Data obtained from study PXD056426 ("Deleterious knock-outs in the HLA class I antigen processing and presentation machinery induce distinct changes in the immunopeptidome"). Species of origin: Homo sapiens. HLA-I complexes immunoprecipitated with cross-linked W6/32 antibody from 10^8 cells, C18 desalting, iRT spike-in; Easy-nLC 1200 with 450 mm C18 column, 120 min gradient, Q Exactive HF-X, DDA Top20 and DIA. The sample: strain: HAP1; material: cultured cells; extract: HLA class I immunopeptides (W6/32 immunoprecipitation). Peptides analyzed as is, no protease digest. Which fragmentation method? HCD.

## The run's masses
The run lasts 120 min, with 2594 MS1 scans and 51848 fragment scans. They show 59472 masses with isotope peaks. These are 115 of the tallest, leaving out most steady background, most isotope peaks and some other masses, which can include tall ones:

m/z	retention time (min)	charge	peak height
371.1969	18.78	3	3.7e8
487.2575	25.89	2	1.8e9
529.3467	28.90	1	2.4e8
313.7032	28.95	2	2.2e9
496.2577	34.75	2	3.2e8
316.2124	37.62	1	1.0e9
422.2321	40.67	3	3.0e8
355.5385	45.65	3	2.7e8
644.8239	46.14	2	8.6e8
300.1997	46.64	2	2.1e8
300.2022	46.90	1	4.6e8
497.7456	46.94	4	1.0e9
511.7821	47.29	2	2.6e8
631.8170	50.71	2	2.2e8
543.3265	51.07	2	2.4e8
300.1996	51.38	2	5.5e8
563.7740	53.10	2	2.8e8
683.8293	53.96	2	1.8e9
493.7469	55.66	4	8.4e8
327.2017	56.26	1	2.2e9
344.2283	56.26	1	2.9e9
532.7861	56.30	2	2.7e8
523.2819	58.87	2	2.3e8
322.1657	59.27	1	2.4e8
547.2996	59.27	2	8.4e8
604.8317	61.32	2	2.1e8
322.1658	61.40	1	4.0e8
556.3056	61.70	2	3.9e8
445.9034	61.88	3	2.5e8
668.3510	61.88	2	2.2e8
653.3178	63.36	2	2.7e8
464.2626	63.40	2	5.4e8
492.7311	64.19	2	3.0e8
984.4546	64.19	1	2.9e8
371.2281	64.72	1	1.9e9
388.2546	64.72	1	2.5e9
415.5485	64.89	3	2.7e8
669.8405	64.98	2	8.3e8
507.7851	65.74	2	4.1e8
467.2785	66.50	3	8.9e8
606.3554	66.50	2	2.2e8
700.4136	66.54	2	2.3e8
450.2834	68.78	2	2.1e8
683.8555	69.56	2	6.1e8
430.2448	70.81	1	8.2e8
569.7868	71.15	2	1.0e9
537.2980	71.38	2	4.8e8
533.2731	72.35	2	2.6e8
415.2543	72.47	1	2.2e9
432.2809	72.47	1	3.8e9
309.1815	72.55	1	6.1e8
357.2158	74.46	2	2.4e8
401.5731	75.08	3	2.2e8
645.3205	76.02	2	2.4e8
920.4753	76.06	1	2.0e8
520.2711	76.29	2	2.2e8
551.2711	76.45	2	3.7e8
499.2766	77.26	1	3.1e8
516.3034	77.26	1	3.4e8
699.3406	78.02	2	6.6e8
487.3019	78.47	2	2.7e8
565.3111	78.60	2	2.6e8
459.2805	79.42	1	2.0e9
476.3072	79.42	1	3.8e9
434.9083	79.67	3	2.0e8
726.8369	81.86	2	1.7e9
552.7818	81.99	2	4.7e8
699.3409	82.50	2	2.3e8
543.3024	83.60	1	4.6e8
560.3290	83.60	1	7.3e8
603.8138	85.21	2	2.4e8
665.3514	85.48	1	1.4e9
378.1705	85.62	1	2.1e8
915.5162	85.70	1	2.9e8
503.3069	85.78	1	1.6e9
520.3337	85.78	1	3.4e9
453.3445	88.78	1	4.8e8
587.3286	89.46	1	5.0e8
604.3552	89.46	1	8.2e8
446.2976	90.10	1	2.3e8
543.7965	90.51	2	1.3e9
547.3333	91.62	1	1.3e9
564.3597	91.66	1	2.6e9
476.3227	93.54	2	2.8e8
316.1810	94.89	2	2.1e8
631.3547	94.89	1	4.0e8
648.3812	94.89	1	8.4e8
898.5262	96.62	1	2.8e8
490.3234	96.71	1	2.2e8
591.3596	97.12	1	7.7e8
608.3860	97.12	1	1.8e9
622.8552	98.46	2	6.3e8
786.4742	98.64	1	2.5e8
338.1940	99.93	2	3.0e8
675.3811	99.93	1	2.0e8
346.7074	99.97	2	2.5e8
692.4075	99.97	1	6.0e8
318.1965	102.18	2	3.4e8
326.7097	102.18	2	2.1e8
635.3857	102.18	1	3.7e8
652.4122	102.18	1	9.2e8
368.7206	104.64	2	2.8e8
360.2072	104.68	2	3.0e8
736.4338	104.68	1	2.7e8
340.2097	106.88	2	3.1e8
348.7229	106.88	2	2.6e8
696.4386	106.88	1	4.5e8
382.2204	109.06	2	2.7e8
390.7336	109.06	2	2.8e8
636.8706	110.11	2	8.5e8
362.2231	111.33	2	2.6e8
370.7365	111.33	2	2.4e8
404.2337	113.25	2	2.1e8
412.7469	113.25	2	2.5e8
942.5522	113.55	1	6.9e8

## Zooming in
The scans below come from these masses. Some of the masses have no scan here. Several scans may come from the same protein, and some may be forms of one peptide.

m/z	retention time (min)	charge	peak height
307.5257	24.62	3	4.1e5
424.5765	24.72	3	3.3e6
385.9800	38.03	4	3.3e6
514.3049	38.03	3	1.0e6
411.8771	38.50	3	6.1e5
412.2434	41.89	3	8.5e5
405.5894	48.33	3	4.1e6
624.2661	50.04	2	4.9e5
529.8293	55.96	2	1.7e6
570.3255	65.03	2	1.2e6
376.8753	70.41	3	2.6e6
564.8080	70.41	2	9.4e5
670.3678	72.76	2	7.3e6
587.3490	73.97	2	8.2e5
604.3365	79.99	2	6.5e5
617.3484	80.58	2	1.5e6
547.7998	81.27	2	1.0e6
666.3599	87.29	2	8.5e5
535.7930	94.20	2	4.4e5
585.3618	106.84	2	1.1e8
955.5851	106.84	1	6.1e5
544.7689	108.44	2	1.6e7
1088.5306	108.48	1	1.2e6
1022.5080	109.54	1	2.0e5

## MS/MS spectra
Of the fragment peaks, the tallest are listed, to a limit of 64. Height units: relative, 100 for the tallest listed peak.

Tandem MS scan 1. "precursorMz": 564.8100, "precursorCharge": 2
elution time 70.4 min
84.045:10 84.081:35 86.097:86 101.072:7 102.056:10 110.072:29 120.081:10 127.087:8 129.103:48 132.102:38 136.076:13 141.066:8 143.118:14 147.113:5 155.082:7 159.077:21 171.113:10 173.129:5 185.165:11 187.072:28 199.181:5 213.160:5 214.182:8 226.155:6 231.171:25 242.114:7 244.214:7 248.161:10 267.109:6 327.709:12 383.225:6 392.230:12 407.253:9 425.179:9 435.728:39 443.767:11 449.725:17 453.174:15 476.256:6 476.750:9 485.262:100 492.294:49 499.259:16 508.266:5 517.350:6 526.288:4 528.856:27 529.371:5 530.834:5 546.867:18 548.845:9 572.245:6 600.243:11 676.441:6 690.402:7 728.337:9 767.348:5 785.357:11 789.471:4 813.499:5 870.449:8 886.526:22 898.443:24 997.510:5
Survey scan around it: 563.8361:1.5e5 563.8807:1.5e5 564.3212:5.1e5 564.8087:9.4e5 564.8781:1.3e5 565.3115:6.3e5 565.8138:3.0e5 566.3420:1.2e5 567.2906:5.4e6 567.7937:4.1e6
Sequence: GEEHFKGLVL, confident, 99%
From: Albumin (ALB, P02769, Bos taurus), a common contaminant
Fragment annotation: 84.05 = imm E-H2O; 84.08 = imm K-NH3; 86.10 = imm L/I; 102.06 = imm E; 110.07 = imm H; 120.08 = imm F; 132.10 = y1; 159.08 = a2; 187.07 = b2; 213.16 = y2-H2O; 231.17 = y2; 407.25 = y7++; 425.18 = a4; 449.73 = b8++; 453.17 = b4; 499.26 = b9++; 529.37 = y5; 572.25 = a5; 600.24 = b5; 676.44 = y6; 728.34 = b6; 767.35 = b7-H2O; 785.36 = b7; 813.50 = y7; 870.45 = a8; 898.44 = b8; 997.51 = b9

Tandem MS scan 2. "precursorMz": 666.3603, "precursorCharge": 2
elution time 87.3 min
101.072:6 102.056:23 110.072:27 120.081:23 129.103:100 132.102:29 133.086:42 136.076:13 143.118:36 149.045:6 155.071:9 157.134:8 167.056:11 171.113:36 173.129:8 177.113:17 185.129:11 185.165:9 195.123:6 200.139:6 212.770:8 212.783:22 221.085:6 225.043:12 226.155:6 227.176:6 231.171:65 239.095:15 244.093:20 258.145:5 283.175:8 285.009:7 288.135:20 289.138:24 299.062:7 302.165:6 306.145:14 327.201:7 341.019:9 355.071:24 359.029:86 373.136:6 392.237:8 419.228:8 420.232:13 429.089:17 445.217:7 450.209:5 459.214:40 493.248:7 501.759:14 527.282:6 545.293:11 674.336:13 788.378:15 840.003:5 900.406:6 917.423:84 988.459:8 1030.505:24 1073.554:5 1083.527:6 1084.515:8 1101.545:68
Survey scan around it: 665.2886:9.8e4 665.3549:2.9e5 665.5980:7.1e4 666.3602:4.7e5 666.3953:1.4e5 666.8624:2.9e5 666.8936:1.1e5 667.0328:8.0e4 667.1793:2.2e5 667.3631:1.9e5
Sequence: KESSIENEIAVL, confident, 99%
From: Calcium/calmodulin-dependent protein kinase type 1D (CAMK1D, Q8IU85)
Fragment annotation: 102.06 = imm E; 132.10 = y1; 231.17 = y2; 258.15 = b2; 373.14 = internal-ENE; 450.21 = b8-H2O++; 459.21 = b8++; 527.28 = b5-H2O; 545.29 = b5; 674.34 = b6; 788.38 = b7; 917.42 = b8; 1030.51 = b9; 1073.55 = a10; 1083.53 = b10-H2O; 1084.52 = b10-NH3; 1101.55 = b10

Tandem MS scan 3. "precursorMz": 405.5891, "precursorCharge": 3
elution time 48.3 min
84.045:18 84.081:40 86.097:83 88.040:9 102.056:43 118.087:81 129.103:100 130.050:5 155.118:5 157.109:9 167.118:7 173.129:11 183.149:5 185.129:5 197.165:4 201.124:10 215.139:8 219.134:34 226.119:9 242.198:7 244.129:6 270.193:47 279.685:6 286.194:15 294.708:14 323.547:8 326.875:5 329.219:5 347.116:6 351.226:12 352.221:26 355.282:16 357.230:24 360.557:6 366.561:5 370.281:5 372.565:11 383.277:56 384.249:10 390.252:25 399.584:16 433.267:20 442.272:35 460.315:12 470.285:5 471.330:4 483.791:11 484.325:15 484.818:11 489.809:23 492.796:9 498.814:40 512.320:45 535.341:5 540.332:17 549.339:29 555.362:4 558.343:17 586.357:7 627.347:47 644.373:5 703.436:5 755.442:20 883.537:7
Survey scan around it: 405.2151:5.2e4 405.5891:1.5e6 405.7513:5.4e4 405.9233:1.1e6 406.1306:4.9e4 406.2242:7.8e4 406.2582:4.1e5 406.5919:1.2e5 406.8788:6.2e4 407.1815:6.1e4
Sequence: RLLEDKKITV, confident, 99%
From: Mucosa-associated lymphoid tissue lymphoma translocation protein 1 (MALT1, Q9UDY8)
Fragment annotation: 84.05 = imm E-H2O; 84.08 = imm K-NH3; 86.10 = imm L/I; 88.04 = imm D; 102.06 = imm E; 118.09 = y1; 201.12 = y2-H2O; 215.14 = internal-IT; 219.13 = y2; 242.20 = a2; 244.13 = internal-DK; 270.19 = b2; 286.19 = y5-NH3++; 294.71 = y5++; 352.22 = y6++; 355.28 = a3; 370.28 = internal-KKI; 383.28 = b3; 399.58 = parent-H2O+++; 433.27 = b7-H2O++; 442.27 = b7++; 460.32 = y4; 471.33 = internal-KKIT; 484.33 = a4; 489.81 = b8-H2O++; 498.81 = b8++; 512.32 = b4; 540.33 = b9-H2O++; 549.34 = b9++; 627.35 = b5; 703.44 = y6; 755.44 = b6; 883.54 = b7

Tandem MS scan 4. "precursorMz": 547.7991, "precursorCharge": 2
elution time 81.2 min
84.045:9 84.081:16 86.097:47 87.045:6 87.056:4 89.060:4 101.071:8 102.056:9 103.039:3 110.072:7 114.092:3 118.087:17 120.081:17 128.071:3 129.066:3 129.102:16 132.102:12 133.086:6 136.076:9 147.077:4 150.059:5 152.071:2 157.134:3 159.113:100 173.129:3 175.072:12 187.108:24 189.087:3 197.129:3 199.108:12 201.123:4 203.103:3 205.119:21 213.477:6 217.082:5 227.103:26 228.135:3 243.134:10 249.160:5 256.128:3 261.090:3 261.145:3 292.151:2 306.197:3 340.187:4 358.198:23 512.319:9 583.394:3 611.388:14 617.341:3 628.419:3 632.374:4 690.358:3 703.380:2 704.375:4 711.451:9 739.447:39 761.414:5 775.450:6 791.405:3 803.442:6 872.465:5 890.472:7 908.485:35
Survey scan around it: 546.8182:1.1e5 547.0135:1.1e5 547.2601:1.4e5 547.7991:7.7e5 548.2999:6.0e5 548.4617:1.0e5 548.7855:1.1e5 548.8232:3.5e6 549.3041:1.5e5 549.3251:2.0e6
Sequence: SVFERALSSV, confident, 99%
From: Spliceosome associated factor 3, U4/U6 recycling protein (SART3, Q15020)
Fragment annotation: 84.05 = imm E-H2O; 86.10 = imm L/I; 102.06 = imm E; 118.09 = y1; 120.08 = imm F; 147.08 = internal-SS-CO; 159.11 = a2; 173.13 = internal-LS-CO; 175.07 = internal-SS; 187.11 = b2; 201.12 = internal-LS; 205.12 = y2; 292.15 = y3; 632.37 = y6; 690.36 = b6; 761.41 = y7; 775.45 = a7; 803.44 = b7; 872.47 = b8-H2O; 890.47 = b8; 908.49 = y8

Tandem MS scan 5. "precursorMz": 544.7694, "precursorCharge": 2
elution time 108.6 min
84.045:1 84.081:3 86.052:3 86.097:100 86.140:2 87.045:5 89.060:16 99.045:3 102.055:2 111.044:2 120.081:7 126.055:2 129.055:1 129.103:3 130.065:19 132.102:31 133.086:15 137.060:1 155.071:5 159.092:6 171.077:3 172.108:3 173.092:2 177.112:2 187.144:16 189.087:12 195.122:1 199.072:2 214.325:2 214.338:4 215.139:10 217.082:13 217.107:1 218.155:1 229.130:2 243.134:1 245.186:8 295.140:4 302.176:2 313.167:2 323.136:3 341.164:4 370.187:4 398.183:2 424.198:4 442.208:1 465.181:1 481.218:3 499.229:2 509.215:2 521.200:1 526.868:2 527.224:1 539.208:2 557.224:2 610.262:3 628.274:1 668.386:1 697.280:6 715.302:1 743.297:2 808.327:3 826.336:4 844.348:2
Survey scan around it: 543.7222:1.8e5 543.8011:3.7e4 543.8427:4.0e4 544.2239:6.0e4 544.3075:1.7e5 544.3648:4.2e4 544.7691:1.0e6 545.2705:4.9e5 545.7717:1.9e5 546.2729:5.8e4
Sequence: SEEGPGWTIL, confident, 99%
From: RRP15-like protein (RRP15, Q9Y3B9)
Fragment annotation: 84.05 = imm E-H2O; 86.10 = imm L/I; 102.06 = imm E; 132.10 = y1; 159.09 = imm W; 187.14 = internal-TI-CO; 189.09 = a2; 199.07 = b2-H2O; 215.14 = internal-TI; 217.08 = b2; 245.19 = y2; 341.16 = internal-PGW; 398.18 = internal-GPGW; 442.21 = internal-PGWT; 539.21 = b6-H2O; 557.22 = b6; 715.30 = a7; 743.30 = b7; 826.34 = b8-H2O; 844.35 = b8

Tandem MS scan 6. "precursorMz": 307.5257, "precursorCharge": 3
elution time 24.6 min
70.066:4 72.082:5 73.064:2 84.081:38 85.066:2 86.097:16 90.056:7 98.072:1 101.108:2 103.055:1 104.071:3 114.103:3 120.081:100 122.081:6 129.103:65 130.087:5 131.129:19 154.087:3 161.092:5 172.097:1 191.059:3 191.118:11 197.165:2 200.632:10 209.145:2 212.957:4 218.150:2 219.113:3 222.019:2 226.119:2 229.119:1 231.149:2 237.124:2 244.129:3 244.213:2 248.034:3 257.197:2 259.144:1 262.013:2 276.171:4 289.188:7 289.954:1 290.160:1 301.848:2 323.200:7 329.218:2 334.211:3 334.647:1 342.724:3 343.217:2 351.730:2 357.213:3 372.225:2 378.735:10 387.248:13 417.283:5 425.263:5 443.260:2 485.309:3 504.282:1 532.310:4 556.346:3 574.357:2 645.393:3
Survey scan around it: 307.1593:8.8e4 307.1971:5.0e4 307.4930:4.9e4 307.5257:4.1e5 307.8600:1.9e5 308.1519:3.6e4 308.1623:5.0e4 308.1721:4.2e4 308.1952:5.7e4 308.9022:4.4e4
Sequence: KFLDKAKA, confident, 99%
From: Nucleolar GTP-binding protein 2 (GNL2, Q13823)
Fragment annotation: 84.08 = imm K-NH3; 86.10 = imm L/I; 90.06 = y1; 101.11 = a1; 120.08 = imm F; 200.63 = y4-NH3++; 209.15 = y4++; 218.15 = y2; 229.12 = internal-LD; 244.13 = b4-NH3++; 259.14 = b2-NH3; 276.17 = b2; 289.19 = y3; 301.85 = parent-NH3+++; 323.20 = y6++; 357.21 = internal-LDK; 372.23 = b3-NH3; 417.28 = y4; 443.26 = internal-DKAK; 504.28 = b4; 532.31 = y5; 645.39 = y6

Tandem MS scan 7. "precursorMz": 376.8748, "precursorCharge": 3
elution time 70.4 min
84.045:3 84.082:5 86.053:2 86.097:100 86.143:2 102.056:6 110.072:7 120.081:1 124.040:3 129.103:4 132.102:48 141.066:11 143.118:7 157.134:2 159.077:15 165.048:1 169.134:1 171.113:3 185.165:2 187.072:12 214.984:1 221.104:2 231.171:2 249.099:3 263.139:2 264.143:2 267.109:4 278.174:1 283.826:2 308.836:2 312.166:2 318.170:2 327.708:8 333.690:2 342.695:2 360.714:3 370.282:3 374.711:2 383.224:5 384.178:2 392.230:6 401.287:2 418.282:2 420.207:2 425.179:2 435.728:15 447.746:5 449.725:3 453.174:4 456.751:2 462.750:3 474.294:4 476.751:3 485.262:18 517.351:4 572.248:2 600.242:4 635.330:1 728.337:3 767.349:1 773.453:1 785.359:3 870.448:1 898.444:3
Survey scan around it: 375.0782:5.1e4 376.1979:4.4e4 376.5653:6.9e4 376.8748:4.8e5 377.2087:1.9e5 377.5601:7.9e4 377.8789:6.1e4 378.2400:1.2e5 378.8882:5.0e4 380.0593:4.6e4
Same neutral mass as scan 1, in a different charge state and at about the same time. Recurring here: scan 1's b4, b5, b6, b7, b8, b8++, y1 and y2.
Sequence: GEEHFKGLVL, confident, 99%
From: Albumin (ALB, P02769, Bos taurus), a common contaminant
Fragment annotation: 84.05 = imm E-H2O; 84.08 = imm K-NH3; 86.10 = imm L/I; 102.06 = imm E; 110.07 = imm H; 120.08 = imm F; 132.10 = y1; 143.12 = internal-GL-CO; 159.08 = a2; 171.11 = internal-GL; 187.07 = b2; 231.17 = y2; 249.10 = internal-EH-H2O; 267.11 = internal-EH; 384.18 = b7-H2O++; 425.18 = a4; 449.73 = b8++; 453.17 = b4; 572.25 = a5; 600.24 = b5; 728.34 = b6; 767.35 = b7-H2O; 785.36 = b7; 870.45 = a8; 898.44 = b8

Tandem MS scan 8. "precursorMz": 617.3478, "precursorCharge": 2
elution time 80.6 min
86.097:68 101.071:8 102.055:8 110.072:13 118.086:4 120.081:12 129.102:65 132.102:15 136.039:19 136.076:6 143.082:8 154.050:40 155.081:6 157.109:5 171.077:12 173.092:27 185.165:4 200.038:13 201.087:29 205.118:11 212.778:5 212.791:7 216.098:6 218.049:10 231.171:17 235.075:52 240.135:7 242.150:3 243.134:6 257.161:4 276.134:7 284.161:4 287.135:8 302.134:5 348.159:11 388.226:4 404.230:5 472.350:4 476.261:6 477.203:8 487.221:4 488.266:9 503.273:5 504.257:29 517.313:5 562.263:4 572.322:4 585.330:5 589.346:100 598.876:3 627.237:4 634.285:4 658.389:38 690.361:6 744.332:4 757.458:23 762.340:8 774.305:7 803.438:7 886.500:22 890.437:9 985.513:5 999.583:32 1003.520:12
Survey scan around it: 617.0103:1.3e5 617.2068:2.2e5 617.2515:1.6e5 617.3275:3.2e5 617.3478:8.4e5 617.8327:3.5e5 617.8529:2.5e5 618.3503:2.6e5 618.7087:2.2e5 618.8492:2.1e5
Sequence: AETGQFQKIVL, confident, 99%
From: Clathrin heavy chain 2 (CLTCL1, P53675)
Fragment annotation: 86.10 = imm L/I; 101.07 = imm Q; 102.06 = imm E; 120.08 = imm F; 132.10 = y1; 173.09 = a2; 201.09 = b2; 231.17 = y2; 287.14 = internal-TGQ; 302.13 = b3; 404.23 = internal-FQK; 472.35 = y4; 517.31 = internal-FQKI; 634.29 = b6; 744.33 = b7-H2O; 762.34 = b7; 890.44 = b8; 985.51 = b9-H2O; 1003.52 = b9

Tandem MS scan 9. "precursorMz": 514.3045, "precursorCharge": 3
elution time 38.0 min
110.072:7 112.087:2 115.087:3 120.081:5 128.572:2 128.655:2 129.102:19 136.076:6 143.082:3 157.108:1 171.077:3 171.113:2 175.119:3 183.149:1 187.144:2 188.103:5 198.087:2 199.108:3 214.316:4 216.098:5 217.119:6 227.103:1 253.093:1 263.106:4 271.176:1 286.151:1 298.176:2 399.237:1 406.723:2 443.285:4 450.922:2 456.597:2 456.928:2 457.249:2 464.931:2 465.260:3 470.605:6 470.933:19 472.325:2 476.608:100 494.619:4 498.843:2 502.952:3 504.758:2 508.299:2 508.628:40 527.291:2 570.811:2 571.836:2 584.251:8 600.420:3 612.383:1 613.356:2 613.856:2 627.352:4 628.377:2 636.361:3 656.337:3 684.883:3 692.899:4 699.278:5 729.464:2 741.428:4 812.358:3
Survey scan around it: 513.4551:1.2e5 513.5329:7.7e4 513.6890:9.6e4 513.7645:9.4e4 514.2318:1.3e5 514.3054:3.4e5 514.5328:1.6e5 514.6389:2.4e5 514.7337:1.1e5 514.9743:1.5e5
Sequence: RELQEREKALRL, confident, 99%
From: Inner centromere protein (INCENP, Q9NQS7)
Fragment annotation: 112.09 = imm R-NH3; 271.18 = y2-NH3; 286.15 = b2; 399.24 = b3; 406.72 = b6++; 443.29 = y7++; 472.33 = y4; 508.30 = parent-H2O+++; 508.63 = parent-NH3+++; 527.29 = b4; 570.81 = b9++; 571.84 = y9++; 600.42 = y5; 627.35 = b10++; 628.38 = y10++; 656.34 = b5; 692.90 = y11++; 729.46 = y6

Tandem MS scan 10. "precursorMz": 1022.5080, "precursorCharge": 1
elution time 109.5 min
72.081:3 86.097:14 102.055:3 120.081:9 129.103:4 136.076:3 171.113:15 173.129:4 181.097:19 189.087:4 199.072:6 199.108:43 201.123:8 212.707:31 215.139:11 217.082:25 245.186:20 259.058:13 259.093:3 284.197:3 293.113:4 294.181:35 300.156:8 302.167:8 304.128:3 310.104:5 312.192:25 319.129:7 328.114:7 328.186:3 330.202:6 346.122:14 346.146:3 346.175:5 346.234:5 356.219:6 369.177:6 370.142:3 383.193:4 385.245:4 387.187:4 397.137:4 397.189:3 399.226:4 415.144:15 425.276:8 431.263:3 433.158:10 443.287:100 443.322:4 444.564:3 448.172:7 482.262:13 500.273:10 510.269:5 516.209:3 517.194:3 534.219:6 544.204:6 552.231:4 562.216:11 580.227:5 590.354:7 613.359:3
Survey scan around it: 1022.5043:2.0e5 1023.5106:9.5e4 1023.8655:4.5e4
Sequence: SEESFPTLL, confident, 99%
From: Kinetochore-associated protein 1 (KNTC1, P50748)
Fragment annotation: 86.10 = imm L/I; 102.06 = imm E; 120.08 = imm F; 189.09 = a2; 217.08 = b2; 245.19 = y2; 294.18 = internal-PTL-H2O; 312.19 = internal-PTL; 346.12 = b3; 346.18 = internal-FPT; 346.23 = y3; 415.14 = b4-H2O; 425.28 = y4-H2O; 433.16 = b4; 443.29 = y4; 552.23 = a5; 562.22 = b5-H2O; 580.23 = b5; 590.35 = y5

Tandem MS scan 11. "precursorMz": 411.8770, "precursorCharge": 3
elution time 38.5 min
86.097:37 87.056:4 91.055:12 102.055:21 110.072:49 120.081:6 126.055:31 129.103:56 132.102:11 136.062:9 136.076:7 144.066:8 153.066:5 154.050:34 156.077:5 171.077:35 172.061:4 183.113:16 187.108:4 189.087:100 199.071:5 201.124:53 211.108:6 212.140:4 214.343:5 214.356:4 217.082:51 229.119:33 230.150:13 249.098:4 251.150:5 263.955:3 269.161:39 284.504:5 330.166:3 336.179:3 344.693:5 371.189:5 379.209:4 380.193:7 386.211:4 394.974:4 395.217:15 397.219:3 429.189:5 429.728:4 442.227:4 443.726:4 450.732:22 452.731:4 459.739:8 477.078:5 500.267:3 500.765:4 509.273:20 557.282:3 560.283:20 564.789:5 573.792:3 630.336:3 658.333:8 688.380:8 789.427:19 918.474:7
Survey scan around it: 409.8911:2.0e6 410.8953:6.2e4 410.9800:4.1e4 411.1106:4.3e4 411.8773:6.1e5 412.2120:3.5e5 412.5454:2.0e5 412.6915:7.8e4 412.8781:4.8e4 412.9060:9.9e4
Sequence: SEVETKYQHL, confident, 99%
From: Early endosome antigen 1 (EEA1, Q15075)
Fragment annotation: 86.10 = imm L/I; 102.06 = imm E; 110.07 = imm H; 132.10 = y1; 136.08 = imm Y; 189.09 = a2; 199.07 = b2-H2O; 201.12 = internal-EV-CO; 211.11 = internal-EV-H2O; 212.14 = internal-TK-H2O; 217.08 = b2; 229.12 = internal-EV; 230.15 = internal-TK; 251.15 = y2-H2O; 269.16 = y2; 330.17 = internal-VET; 336.18 = y5-NH3++; 344.69 = y5++; 379.21 = y3-H2O; 380.19 = y3-NH3; 386.21 = y6-H2O++; 395.22 = y6++; 397.22 = y3; 429.19 = internal-YQH; 450.73 = y7-H2O++; 459.74 = y7++; 500.27 = y8-H2O++; 500.77 = y8-H2O++ M+1; 509.27 = y8++; 557.28 = internal-KYQH; 560.28 = y4; 564.79 = y9-H2O++; 573.79 = y9++; 688.38 = y5; 789.43 = y6; 918.47 = y7

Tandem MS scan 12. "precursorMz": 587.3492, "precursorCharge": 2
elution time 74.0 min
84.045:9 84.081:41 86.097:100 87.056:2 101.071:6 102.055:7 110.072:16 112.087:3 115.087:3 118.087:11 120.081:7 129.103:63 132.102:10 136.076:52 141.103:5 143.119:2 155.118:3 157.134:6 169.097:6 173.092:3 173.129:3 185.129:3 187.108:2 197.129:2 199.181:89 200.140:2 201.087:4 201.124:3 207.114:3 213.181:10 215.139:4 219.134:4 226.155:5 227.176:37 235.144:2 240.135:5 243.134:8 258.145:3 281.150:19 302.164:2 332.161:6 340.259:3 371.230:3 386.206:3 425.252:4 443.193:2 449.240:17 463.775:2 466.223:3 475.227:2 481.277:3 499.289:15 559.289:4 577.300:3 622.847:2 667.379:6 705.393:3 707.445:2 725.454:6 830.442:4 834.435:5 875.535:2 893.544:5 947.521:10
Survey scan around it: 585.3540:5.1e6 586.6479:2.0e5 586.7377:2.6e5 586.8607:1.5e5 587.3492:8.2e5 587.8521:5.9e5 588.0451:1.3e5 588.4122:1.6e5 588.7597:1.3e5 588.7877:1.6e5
Sequence: LILEKQPAYV, confident, 99%
From: Syndetin (VPS50, Q96JG6)
Fragment annotation: 84.05 = imm E-H2O; 84.08 = imm K-NH3; 86.10 = imm L/I; 101.07 = imm Q; 102.06 = imm E; 118.09 = y1; 136.08 = imm Y; 141.10 = internal-PA-CO; 169.10 = internal-PA; 199.18 = a2; 215.14 = internal-LE-CO; 227.18 = b2; 240.14 = internal-EK-H2O; 243.13 = internal-LE; 258.15 = internal-EK; 281.15 = y2; 332.16 = internal-PAY; 340.26 = b3; 371.23 = internal-LEK; 386.21 = internal-EKQ; 425.25 = internal-KQPA; 449.24 = y4; 499.29 = internal-LEKQ; 577.30 = y5; 705.39 = y6; 707.45 = b6-H2O; 725.45 = b6; 834.44 = y7; 875.54 = b8-H2O; 893.54 = b8; 947.52 = y8

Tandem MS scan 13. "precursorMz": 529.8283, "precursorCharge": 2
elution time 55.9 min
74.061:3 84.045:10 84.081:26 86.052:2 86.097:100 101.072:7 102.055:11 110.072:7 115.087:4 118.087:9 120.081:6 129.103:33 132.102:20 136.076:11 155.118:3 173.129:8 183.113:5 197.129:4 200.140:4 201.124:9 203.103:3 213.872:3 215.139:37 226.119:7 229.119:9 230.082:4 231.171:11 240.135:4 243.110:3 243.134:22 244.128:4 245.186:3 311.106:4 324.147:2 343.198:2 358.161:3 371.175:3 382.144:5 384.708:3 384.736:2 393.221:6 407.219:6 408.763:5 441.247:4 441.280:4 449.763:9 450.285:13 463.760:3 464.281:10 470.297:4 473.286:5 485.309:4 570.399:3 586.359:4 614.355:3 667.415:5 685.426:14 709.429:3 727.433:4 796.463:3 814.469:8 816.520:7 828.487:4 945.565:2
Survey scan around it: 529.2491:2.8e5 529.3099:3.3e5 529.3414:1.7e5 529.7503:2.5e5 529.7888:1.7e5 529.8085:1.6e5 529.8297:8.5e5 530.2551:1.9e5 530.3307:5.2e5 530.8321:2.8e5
Sequence: LEDKKITVL, likely, 70% / LEKKVESLL, unlikely, 25%
The evidence is split between these peptides.
From: Mucosa-associated lymphoid tissue lymphoma translocation protein 1 (MALT1, Q9UDY8), if the peptide is right
Fragment annotation (first sequence): 74.06 = imm T; 84.05 = imm E-H2O; 84.08 = imm K-NH3; 86.10 = imm L/I; 102.06 = imm E; 132.10 = y1; 173.13 = internal-TV-CO; 183.11 = internal-TV-H2O; 201.12 = internal-TV; 215.14 = a2; 231.17 = y2; 243.13 = b2; 244.13 = internal-DK; 358.16 = b3; 408.76 = y7++; 464.28 = b8++; 473.29 = y8++; 485.31 = internal-DKKI; 586.36 = a5; 614.36 = b5; 709.43 = b6-H2O; 727.43 = b6; 816.52 = y7; 828.49 = b7; 945.57 = y8

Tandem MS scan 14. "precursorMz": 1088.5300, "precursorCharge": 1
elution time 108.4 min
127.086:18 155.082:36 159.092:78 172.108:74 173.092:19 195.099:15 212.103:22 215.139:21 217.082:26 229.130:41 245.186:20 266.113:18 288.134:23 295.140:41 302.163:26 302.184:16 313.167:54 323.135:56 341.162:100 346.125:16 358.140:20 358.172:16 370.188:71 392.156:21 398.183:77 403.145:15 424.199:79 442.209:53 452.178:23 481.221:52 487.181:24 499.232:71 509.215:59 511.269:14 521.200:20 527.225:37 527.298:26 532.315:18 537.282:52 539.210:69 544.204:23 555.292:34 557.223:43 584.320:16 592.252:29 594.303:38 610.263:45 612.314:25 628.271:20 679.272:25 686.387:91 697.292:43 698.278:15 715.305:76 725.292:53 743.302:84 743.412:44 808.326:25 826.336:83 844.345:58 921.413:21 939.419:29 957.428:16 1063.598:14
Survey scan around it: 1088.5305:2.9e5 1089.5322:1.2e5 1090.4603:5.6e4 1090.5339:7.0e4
The same neutral mass as scan 5, at another charge and at about the same time. Recurring here: scan 5's b2, b6, b7, b8 and y2.
Sequence: SEEGPGWTIL, confident, 99%
From: RRP15-like protein (RRP15, Q9Y3B9)
Fragment annotation: 159.09 = imm W; 212.10 = internal-GPG; 217.08 = b2; 245.19 = y2; 341.16 = internal-PGW; 346.13 = b3; 398.18 = internal-GPGW; 403.15 = b4; 442.21 = internal-PGWT; 532.32 = y4; 539.21 = b6-H2O; 555.29 = internal-PGWTI; 557.22 = b6; 686.39 = y6; 715.31 = a7; 725.29 = b7-H2O; 743.30 = b7; 743.41 = y7; 826.34 = b8-H2O; 844.35 = b8; 939.42 = b9-H2O; 957.43 = b9

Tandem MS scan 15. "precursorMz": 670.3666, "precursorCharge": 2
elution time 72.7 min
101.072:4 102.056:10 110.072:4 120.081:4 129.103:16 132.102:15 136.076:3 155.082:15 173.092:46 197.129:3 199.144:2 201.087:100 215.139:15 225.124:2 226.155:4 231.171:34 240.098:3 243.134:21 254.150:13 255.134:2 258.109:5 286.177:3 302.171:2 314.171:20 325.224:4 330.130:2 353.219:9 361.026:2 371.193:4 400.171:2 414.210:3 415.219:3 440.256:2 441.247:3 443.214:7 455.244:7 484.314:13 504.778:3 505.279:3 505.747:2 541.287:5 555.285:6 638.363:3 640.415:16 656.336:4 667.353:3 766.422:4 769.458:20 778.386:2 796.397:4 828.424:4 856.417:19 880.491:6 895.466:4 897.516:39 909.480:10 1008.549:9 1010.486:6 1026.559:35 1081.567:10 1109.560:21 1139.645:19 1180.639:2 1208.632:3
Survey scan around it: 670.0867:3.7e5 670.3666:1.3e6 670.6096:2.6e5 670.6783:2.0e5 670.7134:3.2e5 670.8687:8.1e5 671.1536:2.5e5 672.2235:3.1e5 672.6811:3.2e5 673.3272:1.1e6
Sequence: AELEQERPGVVL, confident, 99%
From: Puratrophin-1 (PLEKHG4, Q58EX7)
Fragment annotation: 101.07 = imm Q; 102.06 = imm E; 132.10 = y1; 155.08 = internal-PG; 173.09 = a2; 199.14 = internal-VV; 201.09 = b2; 215.14 = internal-EL-CO; 225.12 = internal-EL-H2O; 231.17 = y2; 240.10 = internal-EQ-H2O; 243.13 = internal-EL; 254.15 = internal-PGV; 258.11 = internal-EQ; 286.18 = a3; 314.17 = b3; 353.22 = internal-PGVV; 371.19 = internal-LEQ; 414.21 = internal-QER; 415.22 = a4; 440.26 = y8-H2O++; 443.21 = b4; 484.31 = y5; 504.78 = y9-H2O++; 505.28 = y9-H2O++ M+1; 505.75 = b9++; 555.29 = b10++; 640.42 = y6; 769.46 = y7; 828.42 = a7; 856.42 = b7; 880.49 = y8-NH3; 897.52 = y8; 1008.55 = y9-H2O; 1010.49 = b9; 1026.56 = y9; 1081.57 = a10; 1109.56 = b10; 1139.65 = y10; 1180.64 = a11; 1208.63 = b11

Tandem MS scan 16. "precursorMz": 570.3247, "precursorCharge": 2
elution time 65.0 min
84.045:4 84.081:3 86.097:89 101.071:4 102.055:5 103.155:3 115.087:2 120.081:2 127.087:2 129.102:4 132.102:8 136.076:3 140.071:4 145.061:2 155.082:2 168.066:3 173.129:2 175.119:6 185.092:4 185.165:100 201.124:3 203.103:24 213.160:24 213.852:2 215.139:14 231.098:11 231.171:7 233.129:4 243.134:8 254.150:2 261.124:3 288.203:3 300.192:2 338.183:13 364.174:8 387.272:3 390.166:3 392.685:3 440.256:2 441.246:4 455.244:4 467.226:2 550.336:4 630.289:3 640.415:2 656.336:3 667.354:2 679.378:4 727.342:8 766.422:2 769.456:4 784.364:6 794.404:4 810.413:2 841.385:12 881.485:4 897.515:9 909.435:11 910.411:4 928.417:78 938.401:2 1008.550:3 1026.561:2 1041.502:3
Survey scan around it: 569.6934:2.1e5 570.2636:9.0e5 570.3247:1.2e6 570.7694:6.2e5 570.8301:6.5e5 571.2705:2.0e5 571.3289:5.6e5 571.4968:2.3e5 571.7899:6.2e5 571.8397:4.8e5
Against scan 15, the neutral mass is about 200.08 Da lighter. The peaks in common include scan 15's y1, y2, y6, y7, y8 and y9. Shifted by that mass, divided by the ion's charge: scan 15's b4 to 243.13 (b2 here), b7 to 656.34 (b5 here), b9 to 810.41 (b7 here), b10++ to 455.24 (b8++ here), b11 to 1008.55 (b9 here).
Sequence: LEQERPGVVL, confident, 99%
From: Puratrophin-1 (PLEKHG4, Q58EX7)
Fragment annotation: 84.05 = imm E-H2O; 86.10 = imm L/I; 101.07 = imm Q; 102.06 = imm E; 132.10 = y1; 213.16 = y2-H2O; 215.14 = a2; 231.17 = y2; 243.13 = b2; 254.15 = internal-PGV; 440.26 = y8-H2O++; 455.24 = b8++; 640.42 = y6; 656.34 = b5; 769.46 = y7; 810.41 = b7; 897.52 = y8; 1008.55 = b9; 1026.56 = y9
Likely also present: TEDDEYVRL [z=2] - 231.10 = b2; 288.20 = y2; 387.27 = y3; 550.34 = y4; 679.38 = y5; 794.40 = y6; 909.44 = y7

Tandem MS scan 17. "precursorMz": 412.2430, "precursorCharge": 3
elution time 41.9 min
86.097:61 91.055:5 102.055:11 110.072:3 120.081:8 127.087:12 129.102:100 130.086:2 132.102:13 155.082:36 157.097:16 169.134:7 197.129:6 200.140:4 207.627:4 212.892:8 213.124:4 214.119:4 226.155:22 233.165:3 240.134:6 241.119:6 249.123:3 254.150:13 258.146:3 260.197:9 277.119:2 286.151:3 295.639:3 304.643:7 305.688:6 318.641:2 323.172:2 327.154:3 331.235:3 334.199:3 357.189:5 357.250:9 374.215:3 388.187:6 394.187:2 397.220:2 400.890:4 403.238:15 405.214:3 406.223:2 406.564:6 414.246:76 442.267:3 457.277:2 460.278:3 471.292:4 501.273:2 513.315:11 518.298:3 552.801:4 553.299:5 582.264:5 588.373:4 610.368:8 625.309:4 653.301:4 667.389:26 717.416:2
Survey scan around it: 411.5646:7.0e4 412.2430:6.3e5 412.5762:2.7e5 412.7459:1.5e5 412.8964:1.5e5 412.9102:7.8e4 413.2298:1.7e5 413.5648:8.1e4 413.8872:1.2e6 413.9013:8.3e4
Sequence: KEFIEKEAKL, confident, 99%
From: Early endosome antigen 1 (EEA1, Q15075)
Fragment annotation: 86.10 = imm L/I; 102.06 = imm E; 120.08 = imm F; 132.10 = y1; 240.13 = b2-H2O; 241.12 = b2-NH3; 258.15 = b2; 260.20 = y2; 331.24 = y3; 388.19 = b3-NH3; 405.21 = b3; 406.56 = parent-NH3+++; 442.27 = y4-H2O; 457.28 = internal-KEAK; 460.28 = y4; 501.27 = b4-NH3; 518.30 = b4; 588.37 = y5; 717.42 = y6

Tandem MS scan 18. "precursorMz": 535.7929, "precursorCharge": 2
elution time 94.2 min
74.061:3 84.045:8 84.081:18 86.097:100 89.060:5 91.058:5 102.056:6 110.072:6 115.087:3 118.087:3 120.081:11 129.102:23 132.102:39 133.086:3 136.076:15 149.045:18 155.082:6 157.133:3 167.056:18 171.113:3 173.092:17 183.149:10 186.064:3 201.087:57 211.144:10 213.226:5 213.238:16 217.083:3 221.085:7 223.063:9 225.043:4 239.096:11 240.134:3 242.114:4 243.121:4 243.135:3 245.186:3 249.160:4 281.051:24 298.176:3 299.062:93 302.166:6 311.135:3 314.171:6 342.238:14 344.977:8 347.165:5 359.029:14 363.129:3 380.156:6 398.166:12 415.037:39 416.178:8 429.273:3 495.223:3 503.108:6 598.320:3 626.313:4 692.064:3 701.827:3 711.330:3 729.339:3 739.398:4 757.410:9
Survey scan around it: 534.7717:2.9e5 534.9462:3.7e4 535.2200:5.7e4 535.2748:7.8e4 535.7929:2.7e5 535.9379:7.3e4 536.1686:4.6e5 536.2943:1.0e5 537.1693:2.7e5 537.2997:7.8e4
Sequence: AELPGSSSPLL, confident, 99%
From: Rho GTPase-activating protein 39 (ARHGAP39, Q9C0H5)
Fragment annotation: 84.05 = imm E-H2O; 86.10 = imm L/I; 102.06 = imm E; 132.10 = y1; 173.09 = a2; 201.09 = b2; 242.11 = internal-PGS; 245.19 = y2; 298.18 = internal-SPL; 314.17 = b3; 342.24 = y3; 416.18 = internal-PGSSS; 429.27 = y4; 711.33 = b8-H2O; 729.34 = b8; 739.40 = y8-H2O; 757.41 = y8

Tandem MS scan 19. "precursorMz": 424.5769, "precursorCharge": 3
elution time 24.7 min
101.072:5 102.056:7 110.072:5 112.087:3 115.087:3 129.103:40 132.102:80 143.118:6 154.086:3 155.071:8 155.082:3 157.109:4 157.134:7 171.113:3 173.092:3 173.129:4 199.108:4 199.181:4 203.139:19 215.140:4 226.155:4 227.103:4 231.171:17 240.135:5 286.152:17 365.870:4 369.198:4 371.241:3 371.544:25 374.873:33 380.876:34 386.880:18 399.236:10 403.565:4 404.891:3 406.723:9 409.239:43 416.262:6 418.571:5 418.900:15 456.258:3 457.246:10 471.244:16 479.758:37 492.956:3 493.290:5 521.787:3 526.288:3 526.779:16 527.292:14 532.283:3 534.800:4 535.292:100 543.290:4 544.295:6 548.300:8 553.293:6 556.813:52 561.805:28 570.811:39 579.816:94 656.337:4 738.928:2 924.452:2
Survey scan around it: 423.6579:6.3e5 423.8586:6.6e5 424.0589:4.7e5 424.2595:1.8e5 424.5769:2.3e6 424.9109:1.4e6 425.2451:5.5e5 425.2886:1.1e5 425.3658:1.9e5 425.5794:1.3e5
Against scan 9, this peptide measures about 269.18 Da lighter. The peaks in common include that scan's b2, b3, b4, b5, b6++ and b9++. Moved by the same mass: that scan's y4 to 203.14 (y2 here).
Sequence: RELQEREKAL, confident, 99%
From: Inner centromere protein (INCENP, Q9NQS7)
Fragment annotation: 101.07 = imm Q; 102.06 = imm E; 112.09 = imm R-NH3; 132.10 = y1; 203.14 = y2; 286.15 = b2; 371.24 = a3; 399.24 = b3; 406.72 = b6++; 418.57 = parent-H2O+++; 418.90 = parent-NH3+++; 471.24 = b7++; 526.29 = b8-H2O++; 526.78 = b8-NH3++; 527.29 = b4; 535.29 = b8++; 543.29 = internal-EREK; 561.81 = b9-H2O++; 570.81 = b9++; 656.34 = b5; 924.45 = b7-NH3

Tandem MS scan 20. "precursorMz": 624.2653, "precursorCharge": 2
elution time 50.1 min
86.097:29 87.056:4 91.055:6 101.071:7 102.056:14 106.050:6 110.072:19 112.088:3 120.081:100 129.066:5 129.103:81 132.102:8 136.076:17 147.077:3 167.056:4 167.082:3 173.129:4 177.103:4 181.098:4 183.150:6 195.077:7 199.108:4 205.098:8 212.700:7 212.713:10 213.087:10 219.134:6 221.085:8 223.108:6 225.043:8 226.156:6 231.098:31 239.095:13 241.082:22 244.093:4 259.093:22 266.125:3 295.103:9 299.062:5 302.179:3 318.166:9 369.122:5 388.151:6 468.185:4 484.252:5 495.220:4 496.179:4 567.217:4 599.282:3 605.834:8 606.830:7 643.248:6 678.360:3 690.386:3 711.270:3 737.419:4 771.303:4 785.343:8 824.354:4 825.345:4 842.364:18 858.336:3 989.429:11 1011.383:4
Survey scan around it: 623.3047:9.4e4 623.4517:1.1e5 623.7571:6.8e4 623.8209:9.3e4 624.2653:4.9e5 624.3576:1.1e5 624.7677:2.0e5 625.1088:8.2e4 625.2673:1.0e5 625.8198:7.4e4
Sequence: EEFGGEDHQSL, confident, 99%
From: S-adenosyl-L-methionine-dependent tRNA 4-demethylwyosine synthase TYW1B (TYW1B, Q6NUM6) (or a close relative)
Fragment annotation: 86.10 = imm L/I; 101.07 = imm Q; 102.06 = a1; 110.07 = imm H; 120.08 = imm F; 132.10 = y1; 177.10 = internal-FG-CO; 205.10 = internal-FG; 219.13 = y2; 231.10 = a2; 241.08 = b2-H2O; 244.09 = internal-GGE; 259.09 = b2; 266.13 = internal-HQ; 388.15 = b3-H2O; 468.19 = internal-DHQS; 484.25 = y4; 495.22 = y9++; 599.28 = y5; 785.34 = y7; 824.35 = y8-H2O; 825.35 = y8-NH3; 842.36 = y8; 989.43 = y9; 1011.38 = b9-H2O

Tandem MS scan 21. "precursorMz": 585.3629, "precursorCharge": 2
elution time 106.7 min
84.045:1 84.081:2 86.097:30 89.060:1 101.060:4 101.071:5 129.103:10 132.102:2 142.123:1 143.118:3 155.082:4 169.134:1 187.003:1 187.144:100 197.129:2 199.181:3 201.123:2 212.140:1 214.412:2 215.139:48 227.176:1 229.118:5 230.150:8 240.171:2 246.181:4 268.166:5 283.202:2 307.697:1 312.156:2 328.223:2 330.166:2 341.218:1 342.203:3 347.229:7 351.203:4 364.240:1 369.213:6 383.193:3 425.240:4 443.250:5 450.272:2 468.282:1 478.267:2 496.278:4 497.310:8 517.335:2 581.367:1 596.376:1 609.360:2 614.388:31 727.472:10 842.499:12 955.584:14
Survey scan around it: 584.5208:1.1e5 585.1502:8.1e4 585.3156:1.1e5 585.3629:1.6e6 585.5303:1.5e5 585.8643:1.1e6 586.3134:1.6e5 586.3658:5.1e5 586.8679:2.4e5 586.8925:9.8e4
Sequence: TLIDLPGITKV, confident, 99%
From: Dynamin-2 (DNM2, P50570) (or a close relative)
Fragment annotation: 84.08 = imm K-NH3; 86.10 = imm L/I; 155.08 = internal-PG; 187.14 = a2; 197.13 = b2-H2O; 199.18 = internal-LI-CO; 201.12 = internal-ID-CO; 212.14 = internal-TK-H2O; 215.14 = b2; 227.18 = internal-LI; 229.12 = internal-ID; 230.15 = internal-TK; 246.18 = y2; 268.17 = internal-LPG; 307.70 = y6++; 328.22 = b3; 342.20 = internal-LID; 347.23 = y3; 364.24 = y7++; 369.21 = internal-PGIT; 383.19 = internal-DLPG; 425.24 = b4-H2O; 443.25 = b4; 497.31 = internal-PGITK; 517.34 = y5; 596.38 = y6-H2O; 614.39 = y6; 727.47 = y7; 842.50 = y8; 955.58 = y9

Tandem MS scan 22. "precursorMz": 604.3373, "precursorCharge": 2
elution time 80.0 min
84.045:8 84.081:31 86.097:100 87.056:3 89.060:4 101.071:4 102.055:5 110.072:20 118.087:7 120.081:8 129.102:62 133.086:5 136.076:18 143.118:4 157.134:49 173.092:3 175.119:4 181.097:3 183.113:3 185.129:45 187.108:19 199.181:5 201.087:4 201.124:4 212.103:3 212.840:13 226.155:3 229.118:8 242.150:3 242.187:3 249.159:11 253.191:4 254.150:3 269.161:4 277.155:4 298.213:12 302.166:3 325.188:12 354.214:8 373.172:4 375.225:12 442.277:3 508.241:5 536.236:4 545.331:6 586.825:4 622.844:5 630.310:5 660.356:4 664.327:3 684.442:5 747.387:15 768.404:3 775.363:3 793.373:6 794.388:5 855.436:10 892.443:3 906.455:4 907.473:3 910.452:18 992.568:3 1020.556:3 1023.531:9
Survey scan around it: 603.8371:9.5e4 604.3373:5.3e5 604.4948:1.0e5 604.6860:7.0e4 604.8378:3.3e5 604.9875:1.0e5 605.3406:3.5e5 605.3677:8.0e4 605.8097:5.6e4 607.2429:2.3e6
Sequence: ALIYSDGLKEV, confident, 99%
From: Kinetochore-associated protein 1 (KNTC1, P50748)
Fragment annotation: 84.05 = imm E-H2O; 84.08 = imm K-NH3; 86.10 = imm L/I; 102.06 = imm E; 118.09 = y1; 136.08 = imm Y; 157.13 = a2; 185.13 = b2; 229.12 = y2-H2O; 242.19 = internal-LK; 249.16 = internal-IY-CO; 277.16 = internal-IY; 298.21 = b3; 373.17 = internal-SDGL; 375.23 = y3; 545.33 = y5; 660.36 = y6; 747.39 = y7; 892.44 = y8-H2O; 910.45 = y8; 1023.53 = y9

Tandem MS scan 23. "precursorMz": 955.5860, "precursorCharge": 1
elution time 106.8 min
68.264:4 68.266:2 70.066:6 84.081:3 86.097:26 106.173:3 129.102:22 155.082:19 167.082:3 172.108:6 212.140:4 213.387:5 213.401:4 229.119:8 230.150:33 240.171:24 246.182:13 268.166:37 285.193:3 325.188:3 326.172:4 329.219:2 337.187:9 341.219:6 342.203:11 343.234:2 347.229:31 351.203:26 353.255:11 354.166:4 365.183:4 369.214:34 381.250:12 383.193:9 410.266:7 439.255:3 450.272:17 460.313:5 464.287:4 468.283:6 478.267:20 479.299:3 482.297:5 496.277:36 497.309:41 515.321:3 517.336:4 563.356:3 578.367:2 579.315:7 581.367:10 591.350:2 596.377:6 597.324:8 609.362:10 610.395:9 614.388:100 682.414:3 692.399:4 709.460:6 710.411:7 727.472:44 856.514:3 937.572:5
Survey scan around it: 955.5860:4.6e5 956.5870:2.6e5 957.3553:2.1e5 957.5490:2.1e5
Relative to scan 21, the neutral mass is about 214.13 Da lighter. Recurring here: that scan's y2, y3, y5, y6 and y7. Shifted by that mass: scan 21's b4 to 229.12 (b2 here).
Sequence: IDLPGITKV, confident, 99%
From: Dynamin-2 (DNM2, P50570) (or a close relative)
Fragment annotation: 70.07 = imm P; 84.08 = imm K-NH3; 86.10 = imm L/I; 155.08 = internal-PG; 212.14 = internal-TK-H2O; 229.12 = b2; 230.15 = internal-TK; 246.18 = y2; 268.17 = internal-LPG; 326.17 = internal-DLP; 329.22 = y3-H2O; 342.20 = b3; 343.23 = internal-ITK; 347.23 = y3; 369.21 = internal-PGIT; 381.25 = internal-LPGI; 383.19 = internal-DLPG; 439.26 = b4; 460.31 = y4; 468.28 = a5; 478.27 = b5-H2O; 496.28 = b5; 497.31 = internal-PGITK; 517.34 = y5; 581.37 = a6; 591.35 = b6-H2O; 596.38 = y6-H2O; 609.36 = b6; 614.39 = y6; 682.41 = a7; 692.40 = b7-H2O; 709.46 = y7-H2O; 710.41 = b7; 727.47 = y7; 937.57 = parent-H2O

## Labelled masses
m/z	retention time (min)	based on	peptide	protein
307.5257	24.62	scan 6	KFLDKAKA	GNL2
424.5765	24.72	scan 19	RELQEREKAL	INCENP
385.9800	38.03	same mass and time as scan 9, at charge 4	RELQEREKALRL	INCENP
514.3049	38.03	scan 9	RELQEREKALRL	INCENP
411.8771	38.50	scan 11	SEVETKYQHL	EEA1
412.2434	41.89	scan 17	KEFIEKEAKL	EEA1
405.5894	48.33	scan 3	RLLEDKKITV	MALT1
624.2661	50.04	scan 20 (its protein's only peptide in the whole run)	EEFGGEDHQSL	TYW1B (or a close relative) (rests on one peptide)
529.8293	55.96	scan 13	LEDKKITVL (uncertain)	MALT1, if the peptide is right
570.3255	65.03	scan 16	LEQERPGVVL	PLEKHG4
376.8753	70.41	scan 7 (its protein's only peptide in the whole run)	GEEHFKGLVL	ALB of Bos taurus, a contaminant (rests on one peptide)
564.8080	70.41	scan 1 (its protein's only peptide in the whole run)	GEEHFKGLVL	ALB of Bos taurus, a contaminant (rests on one peptide)
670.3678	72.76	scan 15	AELEQERPGVVL	PLEKHG4
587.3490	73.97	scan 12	LILEKQPAYV	VPS50
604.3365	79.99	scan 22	ALIYSDGLKEV	KNTC1
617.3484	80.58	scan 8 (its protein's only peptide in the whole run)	AETGQFQKIVL	CLTCL1 (rests on one peptide)
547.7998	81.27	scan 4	SVFERALSSV	SART3
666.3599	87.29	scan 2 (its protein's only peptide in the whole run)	KESSIENEIAVL	CAMK1D (rests on one peptide)
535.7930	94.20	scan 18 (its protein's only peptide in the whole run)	AELPGSSSPLL	ARHGAP39 (rests on one peptide)
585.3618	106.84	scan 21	TLIDLPGITKV	DNM2 (or a close relative)
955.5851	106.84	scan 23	IDLPGITKV	DNM2 (or a close relative)
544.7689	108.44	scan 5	SEEGPGWTIL	RRP15
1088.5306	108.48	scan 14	SEEGPGWTIL	RRP15
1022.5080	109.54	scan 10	SEESFPTLL	KNTC1

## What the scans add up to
- Scans 9 and 19: 2 peptides of Inner centromere protein (INCENP, Q9NQS7). These scans cover residues 735-746 of its 918 residues.
- Scans 10 and 22: 2 peptides of Kinetochore-associated protein 1 (KNTC1, P50748). These scans cover residues 505-515 and 1613-1621 of its 2209 residues.
- Scans 11 and 17: 2 peptides of Early endosome antigen 1 (EEA1, Q15075). These scans cover residues 382-391 and 1209-1218 of its 1411 residues.
- Scans 15 and 16: 2 peptides of Puratrophin-1 (PLEKHG4, Q58EX7). These scans cover residues 577-588 of its 1191 residues.
- Scans 21 and 23: 2 peptides of Dynamin-2 (DNM2, P50570). These scans cover residues 133-143 of its 870 residues. Each could also come from a close relative.